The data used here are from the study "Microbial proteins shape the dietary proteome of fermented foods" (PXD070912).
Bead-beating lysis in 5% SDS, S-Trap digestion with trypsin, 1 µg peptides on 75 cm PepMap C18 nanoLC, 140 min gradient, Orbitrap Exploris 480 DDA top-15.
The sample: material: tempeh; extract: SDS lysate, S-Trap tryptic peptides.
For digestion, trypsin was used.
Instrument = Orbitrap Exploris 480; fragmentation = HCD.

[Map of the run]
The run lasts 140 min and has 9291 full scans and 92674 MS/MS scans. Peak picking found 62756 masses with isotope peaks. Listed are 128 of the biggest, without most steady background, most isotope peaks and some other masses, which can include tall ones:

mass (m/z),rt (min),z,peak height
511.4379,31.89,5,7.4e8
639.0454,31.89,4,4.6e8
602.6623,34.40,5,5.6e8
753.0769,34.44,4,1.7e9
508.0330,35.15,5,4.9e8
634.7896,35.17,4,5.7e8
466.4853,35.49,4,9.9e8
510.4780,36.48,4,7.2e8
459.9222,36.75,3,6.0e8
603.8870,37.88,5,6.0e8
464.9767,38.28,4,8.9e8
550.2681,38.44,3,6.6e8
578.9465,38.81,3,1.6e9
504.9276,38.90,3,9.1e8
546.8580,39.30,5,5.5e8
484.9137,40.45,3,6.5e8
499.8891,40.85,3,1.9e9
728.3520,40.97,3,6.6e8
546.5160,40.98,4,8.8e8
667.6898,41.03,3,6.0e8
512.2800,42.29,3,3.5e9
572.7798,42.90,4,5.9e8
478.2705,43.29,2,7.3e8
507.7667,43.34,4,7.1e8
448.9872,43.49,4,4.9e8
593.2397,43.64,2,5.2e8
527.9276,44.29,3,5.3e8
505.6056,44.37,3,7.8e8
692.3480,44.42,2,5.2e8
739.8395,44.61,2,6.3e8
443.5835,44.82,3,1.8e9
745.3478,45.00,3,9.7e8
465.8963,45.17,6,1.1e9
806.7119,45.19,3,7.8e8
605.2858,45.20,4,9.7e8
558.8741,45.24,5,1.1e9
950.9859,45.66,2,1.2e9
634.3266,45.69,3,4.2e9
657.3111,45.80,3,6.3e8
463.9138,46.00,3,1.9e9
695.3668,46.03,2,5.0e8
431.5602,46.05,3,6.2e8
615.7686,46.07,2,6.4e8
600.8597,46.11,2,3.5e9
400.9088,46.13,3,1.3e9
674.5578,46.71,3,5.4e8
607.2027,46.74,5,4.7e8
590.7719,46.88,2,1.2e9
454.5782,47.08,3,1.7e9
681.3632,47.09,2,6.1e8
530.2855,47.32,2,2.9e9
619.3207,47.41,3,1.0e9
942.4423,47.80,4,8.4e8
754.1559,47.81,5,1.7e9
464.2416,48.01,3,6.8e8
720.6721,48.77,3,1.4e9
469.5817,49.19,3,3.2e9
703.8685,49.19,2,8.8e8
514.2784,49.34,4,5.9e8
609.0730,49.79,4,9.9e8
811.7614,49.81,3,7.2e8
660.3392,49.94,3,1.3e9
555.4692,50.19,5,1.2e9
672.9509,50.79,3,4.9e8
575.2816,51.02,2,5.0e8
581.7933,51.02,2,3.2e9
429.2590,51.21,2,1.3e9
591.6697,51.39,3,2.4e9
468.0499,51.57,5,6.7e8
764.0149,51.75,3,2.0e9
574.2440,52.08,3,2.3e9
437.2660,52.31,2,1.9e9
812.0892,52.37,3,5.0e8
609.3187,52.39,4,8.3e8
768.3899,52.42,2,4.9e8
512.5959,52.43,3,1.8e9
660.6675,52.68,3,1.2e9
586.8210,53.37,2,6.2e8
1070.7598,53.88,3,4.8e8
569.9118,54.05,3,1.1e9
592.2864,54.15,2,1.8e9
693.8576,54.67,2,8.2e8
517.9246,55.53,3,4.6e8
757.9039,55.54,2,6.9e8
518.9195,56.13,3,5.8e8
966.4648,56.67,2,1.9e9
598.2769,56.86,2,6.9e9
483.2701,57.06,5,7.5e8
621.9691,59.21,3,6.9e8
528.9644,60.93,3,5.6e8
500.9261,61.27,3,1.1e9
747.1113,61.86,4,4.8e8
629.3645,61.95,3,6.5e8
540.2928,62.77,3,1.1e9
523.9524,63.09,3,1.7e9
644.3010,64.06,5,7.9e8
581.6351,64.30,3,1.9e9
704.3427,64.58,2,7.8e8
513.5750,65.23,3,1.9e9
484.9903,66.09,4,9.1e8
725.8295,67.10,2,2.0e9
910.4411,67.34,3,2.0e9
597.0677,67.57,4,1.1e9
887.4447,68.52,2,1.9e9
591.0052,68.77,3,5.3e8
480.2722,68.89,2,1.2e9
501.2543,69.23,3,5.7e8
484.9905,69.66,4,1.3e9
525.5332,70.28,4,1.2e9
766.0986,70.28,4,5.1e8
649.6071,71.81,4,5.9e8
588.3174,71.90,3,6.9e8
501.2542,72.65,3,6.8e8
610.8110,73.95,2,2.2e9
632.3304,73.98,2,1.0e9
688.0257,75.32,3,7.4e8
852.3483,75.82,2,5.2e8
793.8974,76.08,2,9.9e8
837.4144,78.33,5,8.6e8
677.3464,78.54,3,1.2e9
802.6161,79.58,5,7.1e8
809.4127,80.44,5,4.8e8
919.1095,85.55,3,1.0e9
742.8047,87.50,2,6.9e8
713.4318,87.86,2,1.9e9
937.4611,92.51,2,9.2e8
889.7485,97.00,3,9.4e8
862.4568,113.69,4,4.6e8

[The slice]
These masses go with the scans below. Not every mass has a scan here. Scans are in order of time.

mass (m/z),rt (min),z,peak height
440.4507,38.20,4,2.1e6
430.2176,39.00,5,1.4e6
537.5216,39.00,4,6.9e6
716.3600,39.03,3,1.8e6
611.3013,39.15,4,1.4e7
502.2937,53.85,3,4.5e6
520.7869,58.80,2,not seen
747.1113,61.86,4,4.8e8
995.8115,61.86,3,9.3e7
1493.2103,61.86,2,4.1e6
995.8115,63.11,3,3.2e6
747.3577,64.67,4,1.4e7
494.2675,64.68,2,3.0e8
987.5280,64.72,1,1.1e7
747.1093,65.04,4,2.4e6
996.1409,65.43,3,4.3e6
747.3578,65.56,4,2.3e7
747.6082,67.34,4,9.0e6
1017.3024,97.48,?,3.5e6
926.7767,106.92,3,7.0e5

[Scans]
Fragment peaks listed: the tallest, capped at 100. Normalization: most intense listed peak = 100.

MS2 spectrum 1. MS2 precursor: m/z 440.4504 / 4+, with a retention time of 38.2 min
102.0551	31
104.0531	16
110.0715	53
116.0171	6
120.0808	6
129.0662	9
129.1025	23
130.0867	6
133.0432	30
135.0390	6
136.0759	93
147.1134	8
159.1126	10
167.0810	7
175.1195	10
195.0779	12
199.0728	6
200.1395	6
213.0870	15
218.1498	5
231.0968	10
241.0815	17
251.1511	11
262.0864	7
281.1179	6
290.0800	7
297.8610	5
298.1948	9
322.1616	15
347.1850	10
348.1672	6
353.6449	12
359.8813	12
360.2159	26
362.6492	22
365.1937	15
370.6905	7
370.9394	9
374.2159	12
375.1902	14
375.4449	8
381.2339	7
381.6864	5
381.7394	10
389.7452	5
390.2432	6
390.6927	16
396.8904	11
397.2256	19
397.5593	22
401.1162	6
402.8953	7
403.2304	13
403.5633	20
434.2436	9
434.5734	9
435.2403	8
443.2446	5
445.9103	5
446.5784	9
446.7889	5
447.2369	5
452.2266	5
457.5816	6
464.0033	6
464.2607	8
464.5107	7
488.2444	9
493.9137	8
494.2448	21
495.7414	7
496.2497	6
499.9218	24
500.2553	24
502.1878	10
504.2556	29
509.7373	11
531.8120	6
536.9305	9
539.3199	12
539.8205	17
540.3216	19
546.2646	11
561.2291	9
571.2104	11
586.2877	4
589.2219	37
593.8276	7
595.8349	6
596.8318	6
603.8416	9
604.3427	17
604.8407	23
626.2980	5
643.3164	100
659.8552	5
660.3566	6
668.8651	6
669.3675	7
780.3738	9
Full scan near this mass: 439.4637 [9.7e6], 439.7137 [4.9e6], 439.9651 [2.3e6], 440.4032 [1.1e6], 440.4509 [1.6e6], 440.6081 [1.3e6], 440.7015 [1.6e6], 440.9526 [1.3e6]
Top candidate: DDRDSYNLHPGDAQR (high, 99%)
Peak annotations:
imm H 110.07
imm Y 136.08
y1 175.12
y6^2 322.16
internal NLH 365.19
y3 374.22
y7-H2O^2 381.69
y7^2 390.69
y8^2 447.24
y9-NH3^2 495.74
b4 502.19
y9^2 504.26
y5 546.26
a5 561.23
b5-H2O 571.21
b5 589.22
y6 643.32
y7 780.37

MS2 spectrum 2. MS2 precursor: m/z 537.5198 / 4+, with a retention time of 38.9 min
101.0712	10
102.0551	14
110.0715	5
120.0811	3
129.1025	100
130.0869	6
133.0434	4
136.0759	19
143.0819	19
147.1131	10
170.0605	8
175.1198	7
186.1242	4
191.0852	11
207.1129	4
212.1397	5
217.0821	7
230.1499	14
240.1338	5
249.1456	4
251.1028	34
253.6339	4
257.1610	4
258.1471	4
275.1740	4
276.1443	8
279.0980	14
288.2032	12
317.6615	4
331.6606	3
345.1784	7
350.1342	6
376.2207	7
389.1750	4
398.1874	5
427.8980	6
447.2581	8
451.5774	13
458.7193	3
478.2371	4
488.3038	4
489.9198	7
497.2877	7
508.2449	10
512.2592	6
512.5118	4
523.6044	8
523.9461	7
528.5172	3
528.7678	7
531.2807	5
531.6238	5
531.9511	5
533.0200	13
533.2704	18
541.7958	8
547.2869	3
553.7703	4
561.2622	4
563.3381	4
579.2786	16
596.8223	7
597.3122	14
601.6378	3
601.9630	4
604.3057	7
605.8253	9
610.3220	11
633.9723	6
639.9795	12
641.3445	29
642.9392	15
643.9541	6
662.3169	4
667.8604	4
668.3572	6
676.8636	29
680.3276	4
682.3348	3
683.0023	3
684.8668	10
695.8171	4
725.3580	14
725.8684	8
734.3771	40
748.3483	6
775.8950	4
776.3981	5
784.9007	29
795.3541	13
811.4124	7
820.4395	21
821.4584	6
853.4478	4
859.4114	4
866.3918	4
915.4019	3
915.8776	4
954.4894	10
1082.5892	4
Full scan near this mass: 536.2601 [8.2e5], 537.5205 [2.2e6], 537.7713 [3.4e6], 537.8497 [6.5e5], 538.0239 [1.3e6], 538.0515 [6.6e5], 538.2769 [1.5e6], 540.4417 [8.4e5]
Top candidate: TKDYATDAAQKTKDYATQK (high, 99%)
Peak annotations:
imm Q 101.07
y1-H2O 129.10
y1-NH3 130.09
imm Y 136.08
internal AA 143.08
y1 147.11
b2-H2O 212.14
internal TD 217.08
b2 230.15
internal DY-CO 251.10
y2-H2O 257.16
y2-NH3 258.15
y2 275.17
internal DY 279.10
b6-H2O^2 331.66
b3 345.18
internal DYA 350.13
y3 376.22
b7-H2O^2 389.18
y11^3 427.90
y4 447.26
y12^3 451.58
y13^3 489.92
b4 508.24
y18^4 512.26
y18^4 13C 512.51
y14^3 523.60
p-H2O^4 533.02
p-NH3^4 533.27
y9^2 541.80
y15^3 547.29
b5-H2O 561.26
b5 579.28
y10-H2O^2 596.82
y10-NH3^2 597.31
y16^3 601.64
y10^2 605.83
y5 610.32
y17^3 639.98
y11^2 641.34
b6-H2O 662.32
y12-H2O^2 667.86
y12-NH3^2 668.36
y12^2 676.86
b6 680.33
y13-NH3^2 725.87
y13^2 734.38
y14-H2O^2 775.90
y14-H2O^2 13C 776.40
y14^2 784.90
b7 795.35
y15-H2O^2 811.41
y7 853.45
b8 866.39
y8 954.49
y9 1082.59

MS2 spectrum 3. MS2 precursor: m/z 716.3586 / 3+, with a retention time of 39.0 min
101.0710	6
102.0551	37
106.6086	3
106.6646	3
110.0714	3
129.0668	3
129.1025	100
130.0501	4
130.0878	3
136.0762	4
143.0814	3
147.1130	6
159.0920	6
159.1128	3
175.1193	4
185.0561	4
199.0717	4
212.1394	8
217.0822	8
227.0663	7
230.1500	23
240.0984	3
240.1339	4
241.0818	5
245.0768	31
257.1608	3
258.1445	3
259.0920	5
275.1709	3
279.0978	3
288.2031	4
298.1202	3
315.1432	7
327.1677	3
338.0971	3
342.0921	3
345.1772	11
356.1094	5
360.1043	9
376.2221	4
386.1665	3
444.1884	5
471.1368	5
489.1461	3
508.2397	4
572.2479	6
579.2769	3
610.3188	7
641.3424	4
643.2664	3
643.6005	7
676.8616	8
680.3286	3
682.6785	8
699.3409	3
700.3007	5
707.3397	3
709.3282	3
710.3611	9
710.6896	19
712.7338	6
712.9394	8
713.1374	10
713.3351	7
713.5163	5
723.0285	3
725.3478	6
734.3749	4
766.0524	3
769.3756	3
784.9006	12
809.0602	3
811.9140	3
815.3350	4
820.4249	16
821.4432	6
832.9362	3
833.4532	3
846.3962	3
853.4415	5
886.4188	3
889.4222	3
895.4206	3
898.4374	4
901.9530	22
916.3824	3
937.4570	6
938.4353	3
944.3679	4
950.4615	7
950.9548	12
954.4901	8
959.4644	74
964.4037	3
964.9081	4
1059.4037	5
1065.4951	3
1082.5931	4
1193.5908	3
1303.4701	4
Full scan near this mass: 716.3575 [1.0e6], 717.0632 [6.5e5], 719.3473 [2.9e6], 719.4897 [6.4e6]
The same neutral mass as scan 2, in a different charge state and at about the same time. Shared peaks include scan 2's y5, y7, y8, y9, y11^2, y12^2, y13^2 and y14^2.
Top candidate: TKDYATDAAQKTKDYATQK (high, 99%)
Peak annotations:
imm Q 101.07
y1-H2O 129.10
y1-NH3 130.09
imm Y 136.08
internal AA 143.08
y1 147.11
internal TD-H2O 199.07
b2-H2O 212.14
internal TD 217.08
b2 230.15
y2-H2O 257.16
y2-NH3 258.14
y2 275.17
internal DY 279.10
b3-H2O 327.17
b3 345.18
y3 376.22
internal DAAQ 386.17
b4 508.24
b5 579.28
y5 610.32
y11^2 641.34
y12^2 676.86
b6 680.33
y18^3 682.68
y6-H2O 707.34
p-H2O^3 710.36
p-NH3^3 710.69
y6 725.35
y13^2 734.37
b14^2 769.38
y14^2 784.90
y15-NH3^2 811.91
y15^2 820.42
y7 853.44
b16^2 886.42
y16^2 901.95
y8-NH3 937.46
y17-H2O^2 950.46
y17-NH3^2 950.95
y8 954.49
y17^2 959.46
b10 1065.50
y9 1082.59
b11 1193.59

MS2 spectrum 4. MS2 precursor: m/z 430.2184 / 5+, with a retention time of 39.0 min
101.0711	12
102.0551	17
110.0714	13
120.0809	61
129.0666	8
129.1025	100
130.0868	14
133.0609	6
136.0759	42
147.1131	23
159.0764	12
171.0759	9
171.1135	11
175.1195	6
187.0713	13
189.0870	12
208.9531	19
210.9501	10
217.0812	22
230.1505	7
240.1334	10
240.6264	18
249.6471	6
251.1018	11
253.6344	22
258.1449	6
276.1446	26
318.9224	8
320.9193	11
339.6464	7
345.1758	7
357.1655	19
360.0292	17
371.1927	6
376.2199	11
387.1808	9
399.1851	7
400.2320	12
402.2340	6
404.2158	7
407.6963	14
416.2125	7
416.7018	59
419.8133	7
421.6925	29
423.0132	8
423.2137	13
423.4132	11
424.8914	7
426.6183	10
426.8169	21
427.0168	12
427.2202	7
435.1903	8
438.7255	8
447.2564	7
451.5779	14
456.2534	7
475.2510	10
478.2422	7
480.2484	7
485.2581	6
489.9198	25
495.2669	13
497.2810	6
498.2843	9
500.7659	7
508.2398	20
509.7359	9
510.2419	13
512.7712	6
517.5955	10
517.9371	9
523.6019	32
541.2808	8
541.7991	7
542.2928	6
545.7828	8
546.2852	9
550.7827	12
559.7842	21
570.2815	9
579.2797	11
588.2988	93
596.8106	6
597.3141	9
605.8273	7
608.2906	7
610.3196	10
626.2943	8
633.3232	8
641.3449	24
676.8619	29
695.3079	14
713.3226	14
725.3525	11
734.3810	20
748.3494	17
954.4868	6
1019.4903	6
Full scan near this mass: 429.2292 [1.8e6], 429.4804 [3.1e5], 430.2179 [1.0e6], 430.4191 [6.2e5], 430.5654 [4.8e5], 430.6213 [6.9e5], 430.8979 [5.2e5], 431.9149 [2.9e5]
Same neutral mass as scan 3, in a different charge state and at about the same time. The peaks in common include that scan's y1, y3, y5, y6, y8, y11^2, y12^2 and y13^2.
Top candidate: TKDYATDAAQKTKDYATQK (high, 99%)
Peak annotations:
imm Q 101.07
y1-H2O 129.10
y1-NH3 130.09
imm Y 136.08
y1 147.11
b2 230.15
y2-NH3 258.14
b3 345.18
y3 376.22
y10^3 404.22
p-H2O^5 426.62
p-NH3^5 426.82
p-NH3^5 13C 427.02
y7^2 427.22
y4 447.26
y12^3 451.58
a4 480.25
y13^3 489.92
b4 508.24
y14^3 523.60
y9^2 541.80
b5 579.28
y10-NH3^2 597.31
y10^2 605.83
y5 610.32
y11^2 641.34
y12^2 676.86
y6 725.35
y13^2 734.38
y8 954.49
Likely interfering peptide: LGELKDSAADAAK [z=3] - b2 171.11, y5 475.25, y6 546.29, y7 633.32, y8 748.35

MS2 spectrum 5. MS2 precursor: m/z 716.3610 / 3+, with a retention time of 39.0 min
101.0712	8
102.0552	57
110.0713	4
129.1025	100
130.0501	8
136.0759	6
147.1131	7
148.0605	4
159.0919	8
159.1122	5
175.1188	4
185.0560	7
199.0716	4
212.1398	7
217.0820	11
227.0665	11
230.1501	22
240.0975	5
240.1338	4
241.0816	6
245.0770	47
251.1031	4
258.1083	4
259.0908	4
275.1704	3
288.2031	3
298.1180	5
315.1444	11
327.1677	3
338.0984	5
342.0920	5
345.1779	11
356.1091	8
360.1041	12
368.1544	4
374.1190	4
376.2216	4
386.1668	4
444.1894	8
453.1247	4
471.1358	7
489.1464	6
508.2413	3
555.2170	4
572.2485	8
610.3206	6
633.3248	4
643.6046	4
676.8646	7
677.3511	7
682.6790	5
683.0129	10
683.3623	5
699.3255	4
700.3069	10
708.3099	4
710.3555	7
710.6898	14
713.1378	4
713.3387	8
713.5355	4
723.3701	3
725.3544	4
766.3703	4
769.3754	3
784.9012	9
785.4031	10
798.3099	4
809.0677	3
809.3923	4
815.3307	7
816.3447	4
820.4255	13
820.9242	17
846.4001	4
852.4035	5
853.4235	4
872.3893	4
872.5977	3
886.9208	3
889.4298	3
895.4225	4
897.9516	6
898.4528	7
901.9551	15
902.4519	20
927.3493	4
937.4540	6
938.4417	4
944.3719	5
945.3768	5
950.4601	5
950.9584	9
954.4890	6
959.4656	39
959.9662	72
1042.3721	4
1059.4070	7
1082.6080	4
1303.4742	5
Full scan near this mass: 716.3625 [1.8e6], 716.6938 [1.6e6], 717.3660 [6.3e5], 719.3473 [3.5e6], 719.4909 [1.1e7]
The same neutral mass as scan 4, at another charge and at about the same time. Recurring here: scan 4's b3, b4, y1, y3, y5, y6, y8 and y12^2.
Top candidate: TKDYATDAAQKTKDYATQK (high, 99%)
Peak annotations:
imm Q 101.07
y1-H2O 129.10
imm Y 136.08
y1 147.11
b2-H2O 212.14
b2 230.15
internal DAA 258.11
y2 275.17
b3-H2O 327.17
b3 345.18
y3 376.22
internal DAAQ 386.17
b4 508.24
y5 610.32
y12^2 676.86
y18^3 682.68
y18^3 13C 683.01
p-H2O^3 710.36
p-NH3^3 710.69
y6 725.35
b14^2 769.38
y14^2 784.90
y14^2 13C 785.40
y15^2 820.43
y15^2 13C 820.92
y16^2 901.96
y16^2 13C 902.45
y8-NH3 937.45
y17-H2O^2 950.46
y17-NH3^2 950.96
y8 954.49
y17^2 959.47
y17^2 13C 959.97

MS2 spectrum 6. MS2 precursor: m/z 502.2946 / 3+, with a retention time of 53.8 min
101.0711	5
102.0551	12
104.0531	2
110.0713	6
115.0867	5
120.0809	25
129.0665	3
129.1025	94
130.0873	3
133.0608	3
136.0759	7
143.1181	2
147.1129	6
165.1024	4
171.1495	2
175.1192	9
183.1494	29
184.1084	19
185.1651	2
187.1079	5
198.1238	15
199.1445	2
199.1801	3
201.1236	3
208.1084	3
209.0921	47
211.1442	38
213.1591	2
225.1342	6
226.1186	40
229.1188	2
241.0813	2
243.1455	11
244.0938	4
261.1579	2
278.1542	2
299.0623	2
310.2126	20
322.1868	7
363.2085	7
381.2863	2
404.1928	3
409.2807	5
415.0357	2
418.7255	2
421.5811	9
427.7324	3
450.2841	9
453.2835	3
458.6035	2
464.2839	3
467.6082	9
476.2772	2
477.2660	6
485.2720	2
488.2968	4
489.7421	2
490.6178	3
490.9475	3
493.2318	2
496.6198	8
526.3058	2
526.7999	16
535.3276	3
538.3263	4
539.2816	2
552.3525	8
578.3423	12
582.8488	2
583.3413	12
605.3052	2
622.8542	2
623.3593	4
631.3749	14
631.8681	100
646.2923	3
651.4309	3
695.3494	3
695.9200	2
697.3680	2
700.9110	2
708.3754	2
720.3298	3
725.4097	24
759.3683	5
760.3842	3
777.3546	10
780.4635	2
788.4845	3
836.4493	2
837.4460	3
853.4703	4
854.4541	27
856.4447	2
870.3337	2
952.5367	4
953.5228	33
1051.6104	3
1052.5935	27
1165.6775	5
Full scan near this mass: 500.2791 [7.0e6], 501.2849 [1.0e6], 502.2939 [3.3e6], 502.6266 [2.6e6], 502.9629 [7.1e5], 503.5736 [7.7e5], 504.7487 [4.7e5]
Top candidate: NKPLVVEFQKFR (high, 99%)
Peak annotations:
imm Q 101.07
imm E 102.06
imm F 120.08
internal VV-CO 171.15
y1 175.12
internal PL-CO 183.15
internal LV-CO 185.17
internal VV 199.14
internal VE-CO 201.12
internal PL 211.14
internal LV 213.16
b2-H2O 225.13
b2-NH3 226.12
internal VE 229.12
b2 243.15
internal PLV 310.21
y2 322.19
y5^2 363.21
internal PLVV 409.28
y6-H2O^2 418.73
y10^3 421.58
y6^2 427.73
y3 450.28
b4 453.28
y7^2 477.27
p-NH3^3 496.62
y8^2 526.80
b5-NH3 535.33
internal PLVVE 538.33
b5 552.35
y4 578.34
y9^2 583.34
y10-NH3^2 623.36
y10^2 631.87
y11^2 695.92
y5 725.41
b7 780.46
y6-H2O 836.45
y6 854.45
y7 953.52
y8 1052.59
y9 1165.68

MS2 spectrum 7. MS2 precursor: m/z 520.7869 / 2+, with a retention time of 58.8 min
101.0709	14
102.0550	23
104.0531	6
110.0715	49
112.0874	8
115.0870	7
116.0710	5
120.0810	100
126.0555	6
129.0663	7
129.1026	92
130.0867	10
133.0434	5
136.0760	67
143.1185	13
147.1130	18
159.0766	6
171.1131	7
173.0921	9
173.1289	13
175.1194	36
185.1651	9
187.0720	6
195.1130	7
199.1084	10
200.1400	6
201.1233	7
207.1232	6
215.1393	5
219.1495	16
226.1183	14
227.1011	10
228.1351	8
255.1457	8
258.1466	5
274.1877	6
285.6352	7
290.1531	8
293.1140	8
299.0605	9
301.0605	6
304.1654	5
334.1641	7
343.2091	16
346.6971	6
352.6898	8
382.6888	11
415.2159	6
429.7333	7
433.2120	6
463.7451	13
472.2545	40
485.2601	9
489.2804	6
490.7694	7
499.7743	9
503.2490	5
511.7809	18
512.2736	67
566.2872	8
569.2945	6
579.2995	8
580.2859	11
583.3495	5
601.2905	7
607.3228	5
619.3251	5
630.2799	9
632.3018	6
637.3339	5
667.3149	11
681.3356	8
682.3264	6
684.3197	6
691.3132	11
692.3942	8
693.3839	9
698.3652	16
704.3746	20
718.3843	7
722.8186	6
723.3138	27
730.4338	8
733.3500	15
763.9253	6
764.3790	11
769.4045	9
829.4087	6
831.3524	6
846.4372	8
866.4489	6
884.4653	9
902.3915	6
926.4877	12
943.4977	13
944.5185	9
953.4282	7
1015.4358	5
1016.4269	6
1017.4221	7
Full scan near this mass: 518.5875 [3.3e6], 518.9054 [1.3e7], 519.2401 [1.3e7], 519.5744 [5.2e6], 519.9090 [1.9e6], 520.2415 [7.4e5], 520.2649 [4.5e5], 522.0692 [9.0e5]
Top candidate: PPARFEAPR (high, 99%)
Peak annotations:
imm E 102.06
imm R-NH3 112.09
imm F 120.08
y1 175.12
b2 195.11
y2-NH3 255.15
y3 343.21
y7-NH3^2 415.22
y8-NH3^2 463.75
y4 472.25
p-H2O^2 511.78
p-NH3^2 512.27
y5 619.33
b6-NH3 681.34
b6 698.37
b7 769.40
b8 866.45
y8-NH3 926.49
y8 943.50

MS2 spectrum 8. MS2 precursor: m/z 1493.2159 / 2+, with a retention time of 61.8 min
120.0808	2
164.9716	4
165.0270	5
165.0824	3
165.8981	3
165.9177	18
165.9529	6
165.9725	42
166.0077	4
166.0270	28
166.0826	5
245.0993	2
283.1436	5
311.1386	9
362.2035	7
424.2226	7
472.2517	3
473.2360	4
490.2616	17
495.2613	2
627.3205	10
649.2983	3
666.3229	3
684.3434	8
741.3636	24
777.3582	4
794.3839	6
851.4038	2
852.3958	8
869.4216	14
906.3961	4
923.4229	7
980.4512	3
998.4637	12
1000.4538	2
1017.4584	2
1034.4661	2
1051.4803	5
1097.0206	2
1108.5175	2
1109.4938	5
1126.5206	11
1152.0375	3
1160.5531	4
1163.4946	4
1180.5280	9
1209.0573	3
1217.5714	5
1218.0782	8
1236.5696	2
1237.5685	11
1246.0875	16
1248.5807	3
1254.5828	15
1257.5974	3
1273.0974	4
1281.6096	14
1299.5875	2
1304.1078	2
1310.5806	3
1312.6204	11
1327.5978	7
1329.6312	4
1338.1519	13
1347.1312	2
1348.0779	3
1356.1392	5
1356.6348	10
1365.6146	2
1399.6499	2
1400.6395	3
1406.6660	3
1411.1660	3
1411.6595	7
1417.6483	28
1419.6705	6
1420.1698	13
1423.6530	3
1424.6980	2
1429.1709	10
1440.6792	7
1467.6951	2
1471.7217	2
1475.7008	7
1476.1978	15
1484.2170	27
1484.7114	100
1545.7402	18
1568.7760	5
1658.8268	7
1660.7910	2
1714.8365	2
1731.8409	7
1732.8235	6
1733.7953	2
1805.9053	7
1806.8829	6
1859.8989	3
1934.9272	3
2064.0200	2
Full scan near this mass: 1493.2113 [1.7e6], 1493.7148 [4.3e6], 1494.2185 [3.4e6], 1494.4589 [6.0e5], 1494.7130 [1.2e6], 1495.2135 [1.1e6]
Top candidate: FYLAGNQEQEFLKYQQEQGGHQSQK (high, 99%)
Peak annotations:
imm F 120.08
a2 283.14
b2 311.14
y3 362.20
b3 424.22
y4-H2O 472.25
y4-NH3 473.24
y4 490.26
b4 495.26
y5 627.32
b6-NH3 649.30
b6 666.32
y6 684.34
y7 741.36
b7-NH3 777.36
b7 794.38
y8-H2O 851.40
y8-NH3 852.40
y8 869.42
b8-NH3 906.40
b8 923.42
y9-H2O 980.45
y9 998.46
b9-NH3 1034.47
b9 1051.48
y10-H2O 1108.52
y10-NH3 1109.49
y10 1126.52
y19-NH3^2 1152.04
y19^2 1160.55
b10-NH3 1163.49
b10 1180.53
y20-NH3^2 1209.06
y20^2 1217.57
y20^2 13C 1218.08
y11-H2O 1236.57
y11-NH3 1237.57
y21^2 1246.09
b21^2 1248.58
y11 1254.58
y22-NH3^2 1273.10
y22^2 1281.61
b22-NH3^2 1304.11
b11-NH3 1310.58
b22^2 1312.62
b11 1327.60
y23-NH3^2 1329.63
y23^2 1338.15
b23-H2O^2 1347.13
b23^2 1356.14
b23^2 13C 1356.63
y12-H2O 1399.65
b24-H2O^2 1411.17
b24-H2O^2 13C 1411.66
y12 1417.65
y24^2 1419.67
b24^2 1420.17
b12-NH3 1423.65
b12 1440.68
p-H2O^2 1484.22
p-NH3^2 1484.71
y13 1545.74
b13 1568.78
y14 1658.83
b14 1731.84
y15 1805.91
b15 1859.90
y16 1934.93

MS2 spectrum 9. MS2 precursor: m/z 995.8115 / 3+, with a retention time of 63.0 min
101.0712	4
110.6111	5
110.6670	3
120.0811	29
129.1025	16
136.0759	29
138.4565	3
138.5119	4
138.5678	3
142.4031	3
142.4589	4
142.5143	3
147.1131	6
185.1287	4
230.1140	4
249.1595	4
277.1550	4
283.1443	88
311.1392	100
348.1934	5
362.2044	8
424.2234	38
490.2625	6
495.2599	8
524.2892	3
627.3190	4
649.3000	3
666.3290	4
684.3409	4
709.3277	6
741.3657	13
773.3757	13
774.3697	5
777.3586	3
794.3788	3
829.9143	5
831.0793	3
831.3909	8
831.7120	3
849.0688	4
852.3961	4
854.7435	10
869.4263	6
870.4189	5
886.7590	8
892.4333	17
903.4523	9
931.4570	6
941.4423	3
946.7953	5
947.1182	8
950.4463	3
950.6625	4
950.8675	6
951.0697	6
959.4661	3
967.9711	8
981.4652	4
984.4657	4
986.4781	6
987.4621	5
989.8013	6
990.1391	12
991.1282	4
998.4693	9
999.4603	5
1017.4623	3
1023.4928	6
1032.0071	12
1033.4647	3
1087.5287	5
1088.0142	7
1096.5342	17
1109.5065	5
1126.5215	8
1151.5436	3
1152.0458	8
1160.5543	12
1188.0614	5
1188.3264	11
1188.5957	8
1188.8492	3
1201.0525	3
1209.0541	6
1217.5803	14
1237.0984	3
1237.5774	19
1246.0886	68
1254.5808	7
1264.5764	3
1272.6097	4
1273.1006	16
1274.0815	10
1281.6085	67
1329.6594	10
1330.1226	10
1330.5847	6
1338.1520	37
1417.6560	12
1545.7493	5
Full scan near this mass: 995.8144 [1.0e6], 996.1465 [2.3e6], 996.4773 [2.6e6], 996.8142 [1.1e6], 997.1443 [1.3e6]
The same neutral mass as scan 8, at another charge. Recurring here: that scan's y11, y12, y13, y19^2, y20^2, y21^2, y22^2 and y23^2.
Top candidate: FYLAGNQEQEFLKYQQEQGGHQSQK (high, 99%)
Peak annotations:
imm Q 101.07
imm F 120.08
y1-H2O 129.10
imm Y 136.08
y1 147.11
internal LA 185.13
internal YL-CO 249.16
internal YL 277.16
a2 283.14
b2 311.14
internal YLA 348.19
y3 362.20
b3 424.22
y4 490.26
b4 495.26
y5 627.32
b6-NH3 649.30
b6 666.33
y6 684.34
y12^2 709.33
y7 741.37
y13^2 773.38
b7-NH3 777.36
b7 794.38
y14^2 829.91
y8-NH3 852.40
y22^3 854.74
y8 869.43
y23^3 892.43
y15^2 903.45
y16-NH3^2 959.47
y16^2 967.97
p-H2O^3 989.80
p-NH3^3 990.14
y9 998.47
y17-NH3^2 1023.49
y17^2 1032.01
b9-H2O 1033.46
y18-H2O^2 1087.53
y18-NH3^2 1088.01
y18^2 1096.53
y10-NH3 1109.51
y10 1126.52
b19^2 1151.54
y19-NH3^2 1152.05
y19^2 1160.55
y20-NH3^2 1209.05
y20^2 1217.58
y21-H2O^2 1237.10
y11-NH3 1237.58
y21^2 1246.09
y11 1254.58
y22-H2O^2 1272.61
y22-NH3^2 1273.10
y22^2 1281.61
y23^2 1338.15
y12 1417.66
y13 1545.75

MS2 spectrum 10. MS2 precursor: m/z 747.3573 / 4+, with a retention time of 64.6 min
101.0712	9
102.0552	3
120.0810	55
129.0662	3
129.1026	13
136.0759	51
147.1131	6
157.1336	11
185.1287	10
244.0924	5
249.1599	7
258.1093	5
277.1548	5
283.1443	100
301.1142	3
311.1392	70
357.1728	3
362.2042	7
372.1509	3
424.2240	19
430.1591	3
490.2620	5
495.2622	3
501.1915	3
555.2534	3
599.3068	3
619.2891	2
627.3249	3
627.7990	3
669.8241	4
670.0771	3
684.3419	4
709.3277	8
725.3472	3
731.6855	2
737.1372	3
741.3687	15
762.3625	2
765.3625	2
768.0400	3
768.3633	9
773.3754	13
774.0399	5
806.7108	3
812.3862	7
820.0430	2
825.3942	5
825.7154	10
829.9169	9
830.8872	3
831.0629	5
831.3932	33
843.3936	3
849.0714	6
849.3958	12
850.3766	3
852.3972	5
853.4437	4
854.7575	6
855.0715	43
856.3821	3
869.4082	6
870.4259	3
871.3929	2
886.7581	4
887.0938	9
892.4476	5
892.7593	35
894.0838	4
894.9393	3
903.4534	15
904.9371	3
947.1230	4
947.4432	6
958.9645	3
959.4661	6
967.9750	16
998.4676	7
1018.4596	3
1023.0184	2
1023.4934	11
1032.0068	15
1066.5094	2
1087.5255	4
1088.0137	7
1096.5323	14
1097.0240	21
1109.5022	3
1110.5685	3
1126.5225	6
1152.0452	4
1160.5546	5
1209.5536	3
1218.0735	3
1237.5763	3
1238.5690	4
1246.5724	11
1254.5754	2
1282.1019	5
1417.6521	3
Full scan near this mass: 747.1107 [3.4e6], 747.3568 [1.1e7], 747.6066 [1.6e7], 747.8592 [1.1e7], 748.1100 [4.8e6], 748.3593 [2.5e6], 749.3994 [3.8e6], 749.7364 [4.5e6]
Compared with scan 8, this peptide measures about 0.98 Da heavier. Recurring here: scan 8's y5, y6, y7, y9, y10, y11, y12 and y19^2. Moved by the same mass, divided by the ion's charge: scan 8's y20^2 to 1218.07, y21^2 to 1246.57, y22^2 to 1282.10.
Top candidate: FYLAGN[Deamidated]QEQEFLKYQQEQGGHQSQK (fairly high, 90%)
Peak annotations:
imm Q 101.07
imm E 102.06
imm F 120.08
internal AG 129.07
y1-H2O 129.10
imm Y 136.08
y1 147.11
internal LA-CO 157.13
internal LA 185.13
internal N[Deamidated]Q 244.09
internal YL-CO 249.16
internal QE 258.11
internal YL 277.15
a2 283.14
internal GN[Deamidated]Q 301.11
b2 311.14
y3 362.20
internal AGN[Deamidated]Q 372.15
b3 424.22
internal GN[Deamidated]QE 430.16
y4 490.26
b4 495.26
y10-NH3^2 555.25
y11-NH3^2 619.29
y5 627.32
y11^2 627.80
y23^4 669.82
y23^4 13C 670.08
y6 684.34
y12^2 709.33
y7 741.37
y13^2 773.38
y19^3 774.04
y20^3 812.39
y14^2 829.92
y21^3 831.39
y8-NH3 852.40
y22^3 855.07
y23^3 892.76
y15-NH3^2 894.94
y15^2 903.45
y24^3 947.12
b24^3 947.44
y16-H2O^2 958.96
y16-NH3^2 959.47
y16^2 967.98
y9 998.47
y17-NH3^2 1023.49
y17^2 1032.01
y18-H2O^2 1087.53
y18-NH3^2 1088.01
y18^2 1096.53
y10-NH3 1109.50
y10 1126.52
b19^2 1152.05
y19^2 1160.55
y20-NH3^2 1209.55
y20^2 1218.07
y11-NH3 1237.58
y11-NH3 13C 1238.57
y21^2 1246.57
y11 1254.58
y22^2 1282.10
y12 1417.65

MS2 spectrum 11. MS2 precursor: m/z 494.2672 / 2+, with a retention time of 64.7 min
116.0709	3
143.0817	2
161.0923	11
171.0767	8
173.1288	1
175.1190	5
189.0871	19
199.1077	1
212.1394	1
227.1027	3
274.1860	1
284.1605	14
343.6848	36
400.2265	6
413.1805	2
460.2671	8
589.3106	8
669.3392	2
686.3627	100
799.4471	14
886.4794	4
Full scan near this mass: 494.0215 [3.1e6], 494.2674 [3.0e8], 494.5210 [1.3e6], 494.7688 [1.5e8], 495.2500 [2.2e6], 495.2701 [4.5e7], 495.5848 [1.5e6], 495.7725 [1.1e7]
Top candidate: TSLPEWVR (high, 99%)
Peak annotations:
a2 161.09
b2-H2O 171.08
y1 175.12
b2 189.09
internal PE-CO 199.11
internal PE 227.10
y2 274.19
b3-H2O 284.16
y5^2 343.68
y6^2 400.23
internal PEW 413.18
y3 460.27
y4 589.31
y5-NH3 669.34
y5 686.36
y6 799.45
y7 886.48

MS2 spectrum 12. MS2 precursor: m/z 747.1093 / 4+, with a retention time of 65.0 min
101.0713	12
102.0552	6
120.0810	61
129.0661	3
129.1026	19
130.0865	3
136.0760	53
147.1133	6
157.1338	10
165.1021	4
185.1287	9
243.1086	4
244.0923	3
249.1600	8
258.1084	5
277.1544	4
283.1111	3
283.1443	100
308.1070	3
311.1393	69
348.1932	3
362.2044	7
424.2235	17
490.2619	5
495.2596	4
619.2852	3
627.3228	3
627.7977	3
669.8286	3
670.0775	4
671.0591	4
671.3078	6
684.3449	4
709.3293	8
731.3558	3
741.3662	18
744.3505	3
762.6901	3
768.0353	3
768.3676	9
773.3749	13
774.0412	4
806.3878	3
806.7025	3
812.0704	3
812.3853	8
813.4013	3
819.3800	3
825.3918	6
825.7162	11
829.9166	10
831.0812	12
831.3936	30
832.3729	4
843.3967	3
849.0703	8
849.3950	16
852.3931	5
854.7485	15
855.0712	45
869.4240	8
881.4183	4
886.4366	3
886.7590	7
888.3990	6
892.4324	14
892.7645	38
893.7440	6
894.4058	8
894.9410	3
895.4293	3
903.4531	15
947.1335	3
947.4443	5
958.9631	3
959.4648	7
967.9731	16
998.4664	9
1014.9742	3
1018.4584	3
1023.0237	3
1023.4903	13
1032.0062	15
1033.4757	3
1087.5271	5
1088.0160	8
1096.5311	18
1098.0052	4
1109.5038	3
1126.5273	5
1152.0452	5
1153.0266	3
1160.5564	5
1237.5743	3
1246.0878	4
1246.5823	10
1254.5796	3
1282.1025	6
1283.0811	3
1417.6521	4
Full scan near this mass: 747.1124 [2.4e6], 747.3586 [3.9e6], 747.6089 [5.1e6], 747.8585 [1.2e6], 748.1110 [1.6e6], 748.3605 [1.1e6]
The same neutral mass as scan 9, at another charge, but 2 min later. Recurring here: scan 9's y15^2, y16^2, y17^2, y18^2, y19^2, y21^2, y22^3 and y23^3.
Top candidate: FYLAGNQEQEFLKYQQEQGGHQSQK (high, 99%)
Peak annotations:
imm Q 101.07
imm E 102.06
imm F 120.08
internal AG 129.07
y1-H2O 129.10
y1-NH3 130.09
imm Y 136.08
y1 147.11
internal LA-CO 157.13
internal LA 185.13
internal NQ 243.11
internal YL-CO 249.16
internal QE 258.11
internal YL 277.15
a2 283.14
b2 311.14
internal YLA 348.19
y3 362.20
b3 424.22
y4 490.26
b4 495.26
y11-NH3^2 619.29
y5 627.32
y11^2 627.80
y6 684.34
y12^2 709.33
y18^3 731.36
y7 741.37
y13^2 773.37
y19^3 774.04
y14^2 829.92
y8-NH3 852.39
y22^3 854.75
y8 869.42
y23^3 892.43
y23^3 13C 892.76
y15-NH3^2 894.94
y15^2 903.45
y16-H2O^2 958.96
y16-NH3^2 959.46
y16^2 967.97
y9 998.47
y17-NH3^2 1023.49
y17^2 1032.01
b9-H2O 1033.48
y18-H2O^2 1087.53
y18-NH3^2 1088.02
y18^2 1096.53
y10-NH3 1109.50
y10 1126.53
y19-NH3^2 1152.05
y19^2 1160.56
y21^2 1246.09
y21^2 13C 1246.58
y11 1254.58
y12 1417.65

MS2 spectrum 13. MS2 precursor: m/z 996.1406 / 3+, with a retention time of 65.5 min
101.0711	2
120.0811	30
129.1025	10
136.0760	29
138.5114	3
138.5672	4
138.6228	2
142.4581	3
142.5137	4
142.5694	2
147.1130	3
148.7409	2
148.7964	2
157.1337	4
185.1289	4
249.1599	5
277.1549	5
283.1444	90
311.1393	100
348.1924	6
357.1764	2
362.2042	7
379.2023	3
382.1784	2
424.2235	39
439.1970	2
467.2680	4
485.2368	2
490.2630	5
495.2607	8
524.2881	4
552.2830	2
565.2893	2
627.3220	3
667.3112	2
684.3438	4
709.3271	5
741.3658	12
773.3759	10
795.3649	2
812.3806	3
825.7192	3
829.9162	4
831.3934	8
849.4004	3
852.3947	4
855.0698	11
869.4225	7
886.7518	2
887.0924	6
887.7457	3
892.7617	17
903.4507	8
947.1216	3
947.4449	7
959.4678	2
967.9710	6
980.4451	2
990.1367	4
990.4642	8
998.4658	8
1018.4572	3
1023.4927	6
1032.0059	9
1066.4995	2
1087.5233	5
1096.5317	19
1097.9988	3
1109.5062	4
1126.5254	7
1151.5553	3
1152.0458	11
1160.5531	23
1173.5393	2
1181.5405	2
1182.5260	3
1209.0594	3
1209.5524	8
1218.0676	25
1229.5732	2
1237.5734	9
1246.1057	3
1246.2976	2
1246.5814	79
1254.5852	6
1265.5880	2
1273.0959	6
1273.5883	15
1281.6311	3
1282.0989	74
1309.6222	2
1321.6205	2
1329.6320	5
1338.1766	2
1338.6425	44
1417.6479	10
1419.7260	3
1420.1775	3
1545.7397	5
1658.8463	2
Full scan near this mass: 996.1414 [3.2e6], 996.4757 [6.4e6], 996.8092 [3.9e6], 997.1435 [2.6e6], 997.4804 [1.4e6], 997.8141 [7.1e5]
Same neutral mass as scan 10, at another charge. The peaks in common include that scan's y18^2, y19^2, y20^2, y21^2, y22^2, y22^3, y23^3 and y24^3.
Top candidate: FYLAGN[Deamidated]QEQEFLKYQQEQGGHQSQK (high, 99%)
Peak annotations:
imm Q 101.07
imm F 120.08
y1-H2O 129.10
imm Y 136.08
y1 147.11
internal LA-CO 157.13
internal LA 185.13
internal YL-CO 249.16
internal YL 277.15
a2 283.14
b2 311.14
internal YLA 348.19
internal LAGN[Deamidated] 357.18
y3 362.20
b3 424.22
a4 467.27
y4 490.26
b4 495.26
a5 524.29
b5 552.28
y5 627.32
b6 667.31
y6 684.34
y12^2 709.33
y7 741.37
y13^2 773.38
b7 795.36
y14^2 829.92
y8-NH3 852.39
y22^3 855.07
y8 869.42
y23^3 892.76
y15^2 903.45
y24^3 947.12
y16-NH3^2 959.47
y16^2 967.97
p-H2O^3 990.14
p-NH3^3 990.46
y9 998.47
y17-NH3^2 1023.49
y17^2 1032.01
y18-H2O^2 1087.52
y18^2 1096.53
y10-NH3 1109.51
y10 1126.53
y19-H2O^2 1151.56
b19^2 1152.05
y19^2 1160.55
y20-H2O^2 1209.06
y20-NH3^2 1209.55
y20^2 1218.07
y21^2 1246.58
y11 1254.59
y22-H2O^2 1273.10
y22-NH3^2 1273.59
y22^2 1282.10
y23-H2O^2 1329.63
y23^2 1338.64
y12 1417.65
y24^2 1420.18
y13 1545.74

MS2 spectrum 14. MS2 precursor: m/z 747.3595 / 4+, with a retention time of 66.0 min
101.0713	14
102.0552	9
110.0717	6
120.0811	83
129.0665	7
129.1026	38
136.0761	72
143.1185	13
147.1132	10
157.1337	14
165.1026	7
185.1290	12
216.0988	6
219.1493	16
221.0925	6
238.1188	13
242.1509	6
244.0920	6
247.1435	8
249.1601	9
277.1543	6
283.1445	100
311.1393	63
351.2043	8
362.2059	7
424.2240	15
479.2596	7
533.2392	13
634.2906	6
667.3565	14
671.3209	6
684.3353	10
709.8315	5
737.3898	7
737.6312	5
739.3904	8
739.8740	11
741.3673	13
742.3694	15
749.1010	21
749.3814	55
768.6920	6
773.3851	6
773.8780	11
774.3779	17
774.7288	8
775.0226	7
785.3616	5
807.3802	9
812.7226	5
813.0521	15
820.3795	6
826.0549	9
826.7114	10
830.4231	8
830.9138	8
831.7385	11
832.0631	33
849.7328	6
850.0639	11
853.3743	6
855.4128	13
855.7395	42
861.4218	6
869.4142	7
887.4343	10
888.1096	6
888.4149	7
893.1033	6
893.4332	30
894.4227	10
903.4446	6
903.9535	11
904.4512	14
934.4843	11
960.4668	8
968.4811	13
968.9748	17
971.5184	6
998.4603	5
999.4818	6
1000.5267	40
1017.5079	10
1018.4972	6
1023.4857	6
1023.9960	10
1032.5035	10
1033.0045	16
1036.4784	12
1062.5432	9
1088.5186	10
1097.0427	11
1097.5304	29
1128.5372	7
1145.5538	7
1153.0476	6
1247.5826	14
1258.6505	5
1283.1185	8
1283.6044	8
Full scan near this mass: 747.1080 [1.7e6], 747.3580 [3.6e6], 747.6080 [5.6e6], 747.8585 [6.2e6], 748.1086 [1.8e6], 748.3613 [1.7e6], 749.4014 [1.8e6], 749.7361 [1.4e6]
Top candidate: FYLAGNQEQEFLKYQ[Deamidated]QEQGGHQSQK (low, 45%); or FYLAGNQEQEFLKYQQ[Deamidated]EQGGHQSQK (low, 45%)
The doubt is over which residue is modified.
Peak annotations (top candidate):
imm Q 101.07
imm E 102.06
imm H 110.07
imm F 120.08
y1-H2O 129.10
imm Y 136.08
y1 147.11
internal LAG 242.15
a2 283.14
b2 311.14
y3 362.21
b3 424.22
y6 684.34
y12^2 709.83
y7 741.37
y13^2 773.88
y19^3 774.38
y14^2 830.42
y8 869.41
y15^2 903.95
y15^2 13C 904.45
y16^2 968.48
y16^2 13C 968.97
y9 998.46
y17-H2O^2 1023.49
y17-NH3^2 1024.00
y17^2 1032.50
y17^2 13C 1033.00
y18-NH3^2 1088.52
y18^2 1097.04

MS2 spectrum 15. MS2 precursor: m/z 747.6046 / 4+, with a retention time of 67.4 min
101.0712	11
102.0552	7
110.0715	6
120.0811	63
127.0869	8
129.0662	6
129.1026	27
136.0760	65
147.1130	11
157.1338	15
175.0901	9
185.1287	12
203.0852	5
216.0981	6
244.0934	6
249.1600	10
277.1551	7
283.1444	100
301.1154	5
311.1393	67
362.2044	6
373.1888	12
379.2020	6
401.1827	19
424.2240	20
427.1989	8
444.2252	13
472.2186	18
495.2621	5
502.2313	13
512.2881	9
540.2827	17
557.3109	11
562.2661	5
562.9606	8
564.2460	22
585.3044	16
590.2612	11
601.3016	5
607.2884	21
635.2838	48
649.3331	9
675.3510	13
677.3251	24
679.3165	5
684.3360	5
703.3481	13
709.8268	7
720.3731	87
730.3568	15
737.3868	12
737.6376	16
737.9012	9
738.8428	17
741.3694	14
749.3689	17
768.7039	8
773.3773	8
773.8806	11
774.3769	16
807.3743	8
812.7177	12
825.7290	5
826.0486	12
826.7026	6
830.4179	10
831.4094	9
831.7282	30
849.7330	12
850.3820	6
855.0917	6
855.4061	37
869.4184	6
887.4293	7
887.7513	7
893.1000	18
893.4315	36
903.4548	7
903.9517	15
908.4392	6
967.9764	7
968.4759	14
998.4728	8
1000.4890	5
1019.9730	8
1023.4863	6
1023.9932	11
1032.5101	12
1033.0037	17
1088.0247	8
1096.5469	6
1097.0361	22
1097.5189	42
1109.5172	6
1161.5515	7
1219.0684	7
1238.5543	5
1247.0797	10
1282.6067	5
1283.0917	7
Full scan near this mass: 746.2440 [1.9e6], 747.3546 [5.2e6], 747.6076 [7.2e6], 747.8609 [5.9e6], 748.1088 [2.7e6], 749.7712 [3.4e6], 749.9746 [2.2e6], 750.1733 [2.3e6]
Top candidate: FYLAGNQEQ[Deamidated]EFLKYQQ[Deamidated]EQGGHQSQK (low, 40%); or FYLAGNQEQ[Deamidated]EFLKYQ[Deamidated]QEQGGHQSQK (very low, 15%); or FYLAGN[Deamidated]QEQEFLKYQQ[Deamidated]EQGGHQSQK (very low, 10%); or FYLAGNQ[Deamidated]EQEFLKYQQ[Deamidated]EQGGHQSQK (very low, 10%)
The doubt is over which residue is modified.
Peak annotations (top candidate):
imm Q 101.07
imm E 102.06
imm H 110.07
imm F 120.08
internal AG 129.07
y1-H2O 129.10
imm Y 136.08
y1 147.11
internal LA-CO 157.13
internal LA 185.13
a2 283.14
b2 311.14
y3 362.20
b3 424.22
b4 495.26
y6 684.34
y12^2 709.83
y7 741.37
y13^2 773.88
y13^2 13C 774.38
y20^3 812.72
y14^2 830.42
y21^3 831.73
y22^3 855.41
y8 869.42
y23^3 893.10
y23^3 13C 893.43
y15^2 903.95
y16^2 968.48
y9 998.47
y17-H2O^2 1023.99
y17^2 1033.00
y18^2 1097.52
y10-H2O 1109.52
y19^2 1161.55
y11-NH3 1238.55
y21^2 1247.08
y22^2 1282.61

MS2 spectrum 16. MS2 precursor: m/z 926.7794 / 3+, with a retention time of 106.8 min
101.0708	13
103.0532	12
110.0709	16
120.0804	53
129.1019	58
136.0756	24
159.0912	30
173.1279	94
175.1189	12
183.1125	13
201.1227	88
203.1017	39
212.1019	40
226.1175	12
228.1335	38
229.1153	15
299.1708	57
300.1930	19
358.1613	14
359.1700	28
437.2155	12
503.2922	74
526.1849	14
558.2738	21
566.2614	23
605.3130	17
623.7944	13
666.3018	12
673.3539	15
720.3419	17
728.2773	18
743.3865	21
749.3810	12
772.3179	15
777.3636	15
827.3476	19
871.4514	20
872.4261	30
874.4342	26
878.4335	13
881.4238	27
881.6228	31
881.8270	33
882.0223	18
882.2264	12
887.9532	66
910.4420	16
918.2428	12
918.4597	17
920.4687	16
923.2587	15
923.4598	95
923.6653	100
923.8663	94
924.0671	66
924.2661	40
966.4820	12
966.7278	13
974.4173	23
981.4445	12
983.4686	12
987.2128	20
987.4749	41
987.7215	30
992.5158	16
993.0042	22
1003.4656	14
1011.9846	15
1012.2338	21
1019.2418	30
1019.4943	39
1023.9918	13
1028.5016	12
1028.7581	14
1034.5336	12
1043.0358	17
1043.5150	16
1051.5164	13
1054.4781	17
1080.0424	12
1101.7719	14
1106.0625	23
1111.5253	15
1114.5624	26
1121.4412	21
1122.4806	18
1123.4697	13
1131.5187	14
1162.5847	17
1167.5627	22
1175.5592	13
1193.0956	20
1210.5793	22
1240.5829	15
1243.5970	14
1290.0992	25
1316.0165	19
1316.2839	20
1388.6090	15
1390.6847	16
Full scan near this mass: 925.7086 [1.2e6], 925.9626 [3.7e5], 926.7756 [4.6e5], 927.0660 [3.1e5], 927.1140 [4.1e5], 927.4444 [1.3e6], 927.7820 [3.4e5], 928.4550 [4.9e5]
Top candidate: TVVEEIFSKELDGPIM[Oxidation]FVDDSHAPS (high, 98%)
Peak annotations:
imm H 110.07
imm F 120.08
a2 173.13
b2-H2O 183.11
b2 201.12
y2 203.10
b3 300.19
internal VEE 358.16
b5 558.27
y12^2 666.30
y7 728.28
y8 827.35
y9 974.42
y19^2 1054.48
y10 1121.44
b10 1162.58
y21^2 1175.56
y13 1388.61
b12 1390.68

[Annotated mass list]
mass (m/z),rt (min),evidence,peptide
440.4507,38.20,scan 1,DDRDSYNLHPGDAQR
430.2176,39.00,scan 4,TKDYATDAAQKTKDYATQK
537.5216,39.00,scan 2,TKDYATDAAQKTKDYATQK
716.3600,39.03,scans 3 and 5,TKDYATDAAQKTKDYATQK
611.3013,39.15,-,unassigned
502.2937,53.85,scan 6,NKPLVVEFQKFR
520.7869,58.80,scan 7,PPARFEAPR
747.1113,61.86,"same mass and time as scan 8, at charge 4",FYLAGNQEQEFLKYQQEQGGHQSQK
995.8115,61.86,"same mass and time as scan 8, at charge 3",FYLAGNQEQEFLKYQQEQGGHQSQK
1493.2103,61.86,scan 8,FYLAGNQEQEFLKYQQEQGGHQSQK
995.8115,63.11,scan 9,FYLAGNQEQEFLKYQQEQGGHQSQK
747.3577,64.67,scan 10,FYLAGN[Deamidated]QEQEFLKYQQEQGGHQSQK
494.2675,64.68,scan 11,TSLPEWVR
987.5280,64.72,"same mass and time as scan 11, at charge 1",TSLPEWVR
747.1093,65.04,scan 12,FYLAGNQEQEFLKYQQEQGGHQSQK
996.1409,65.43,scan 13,FYLAGN[Deamidated]QEQEFLKYQQEQGGHQSQK
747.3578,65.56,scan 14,FYLAGNQEQEFLKYQ[Deamidated]QEQGGHQSQK (site uncertain)
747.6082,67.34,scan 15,FYLAGNQEQ[Deamidated]EFLKYQQ[Deamidated]EQGGHQSQK (only a guess)
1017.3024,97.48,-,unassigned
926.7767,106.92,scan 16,TVVEEIFSKELDGPIM[Oxidation]FVDDSHAPS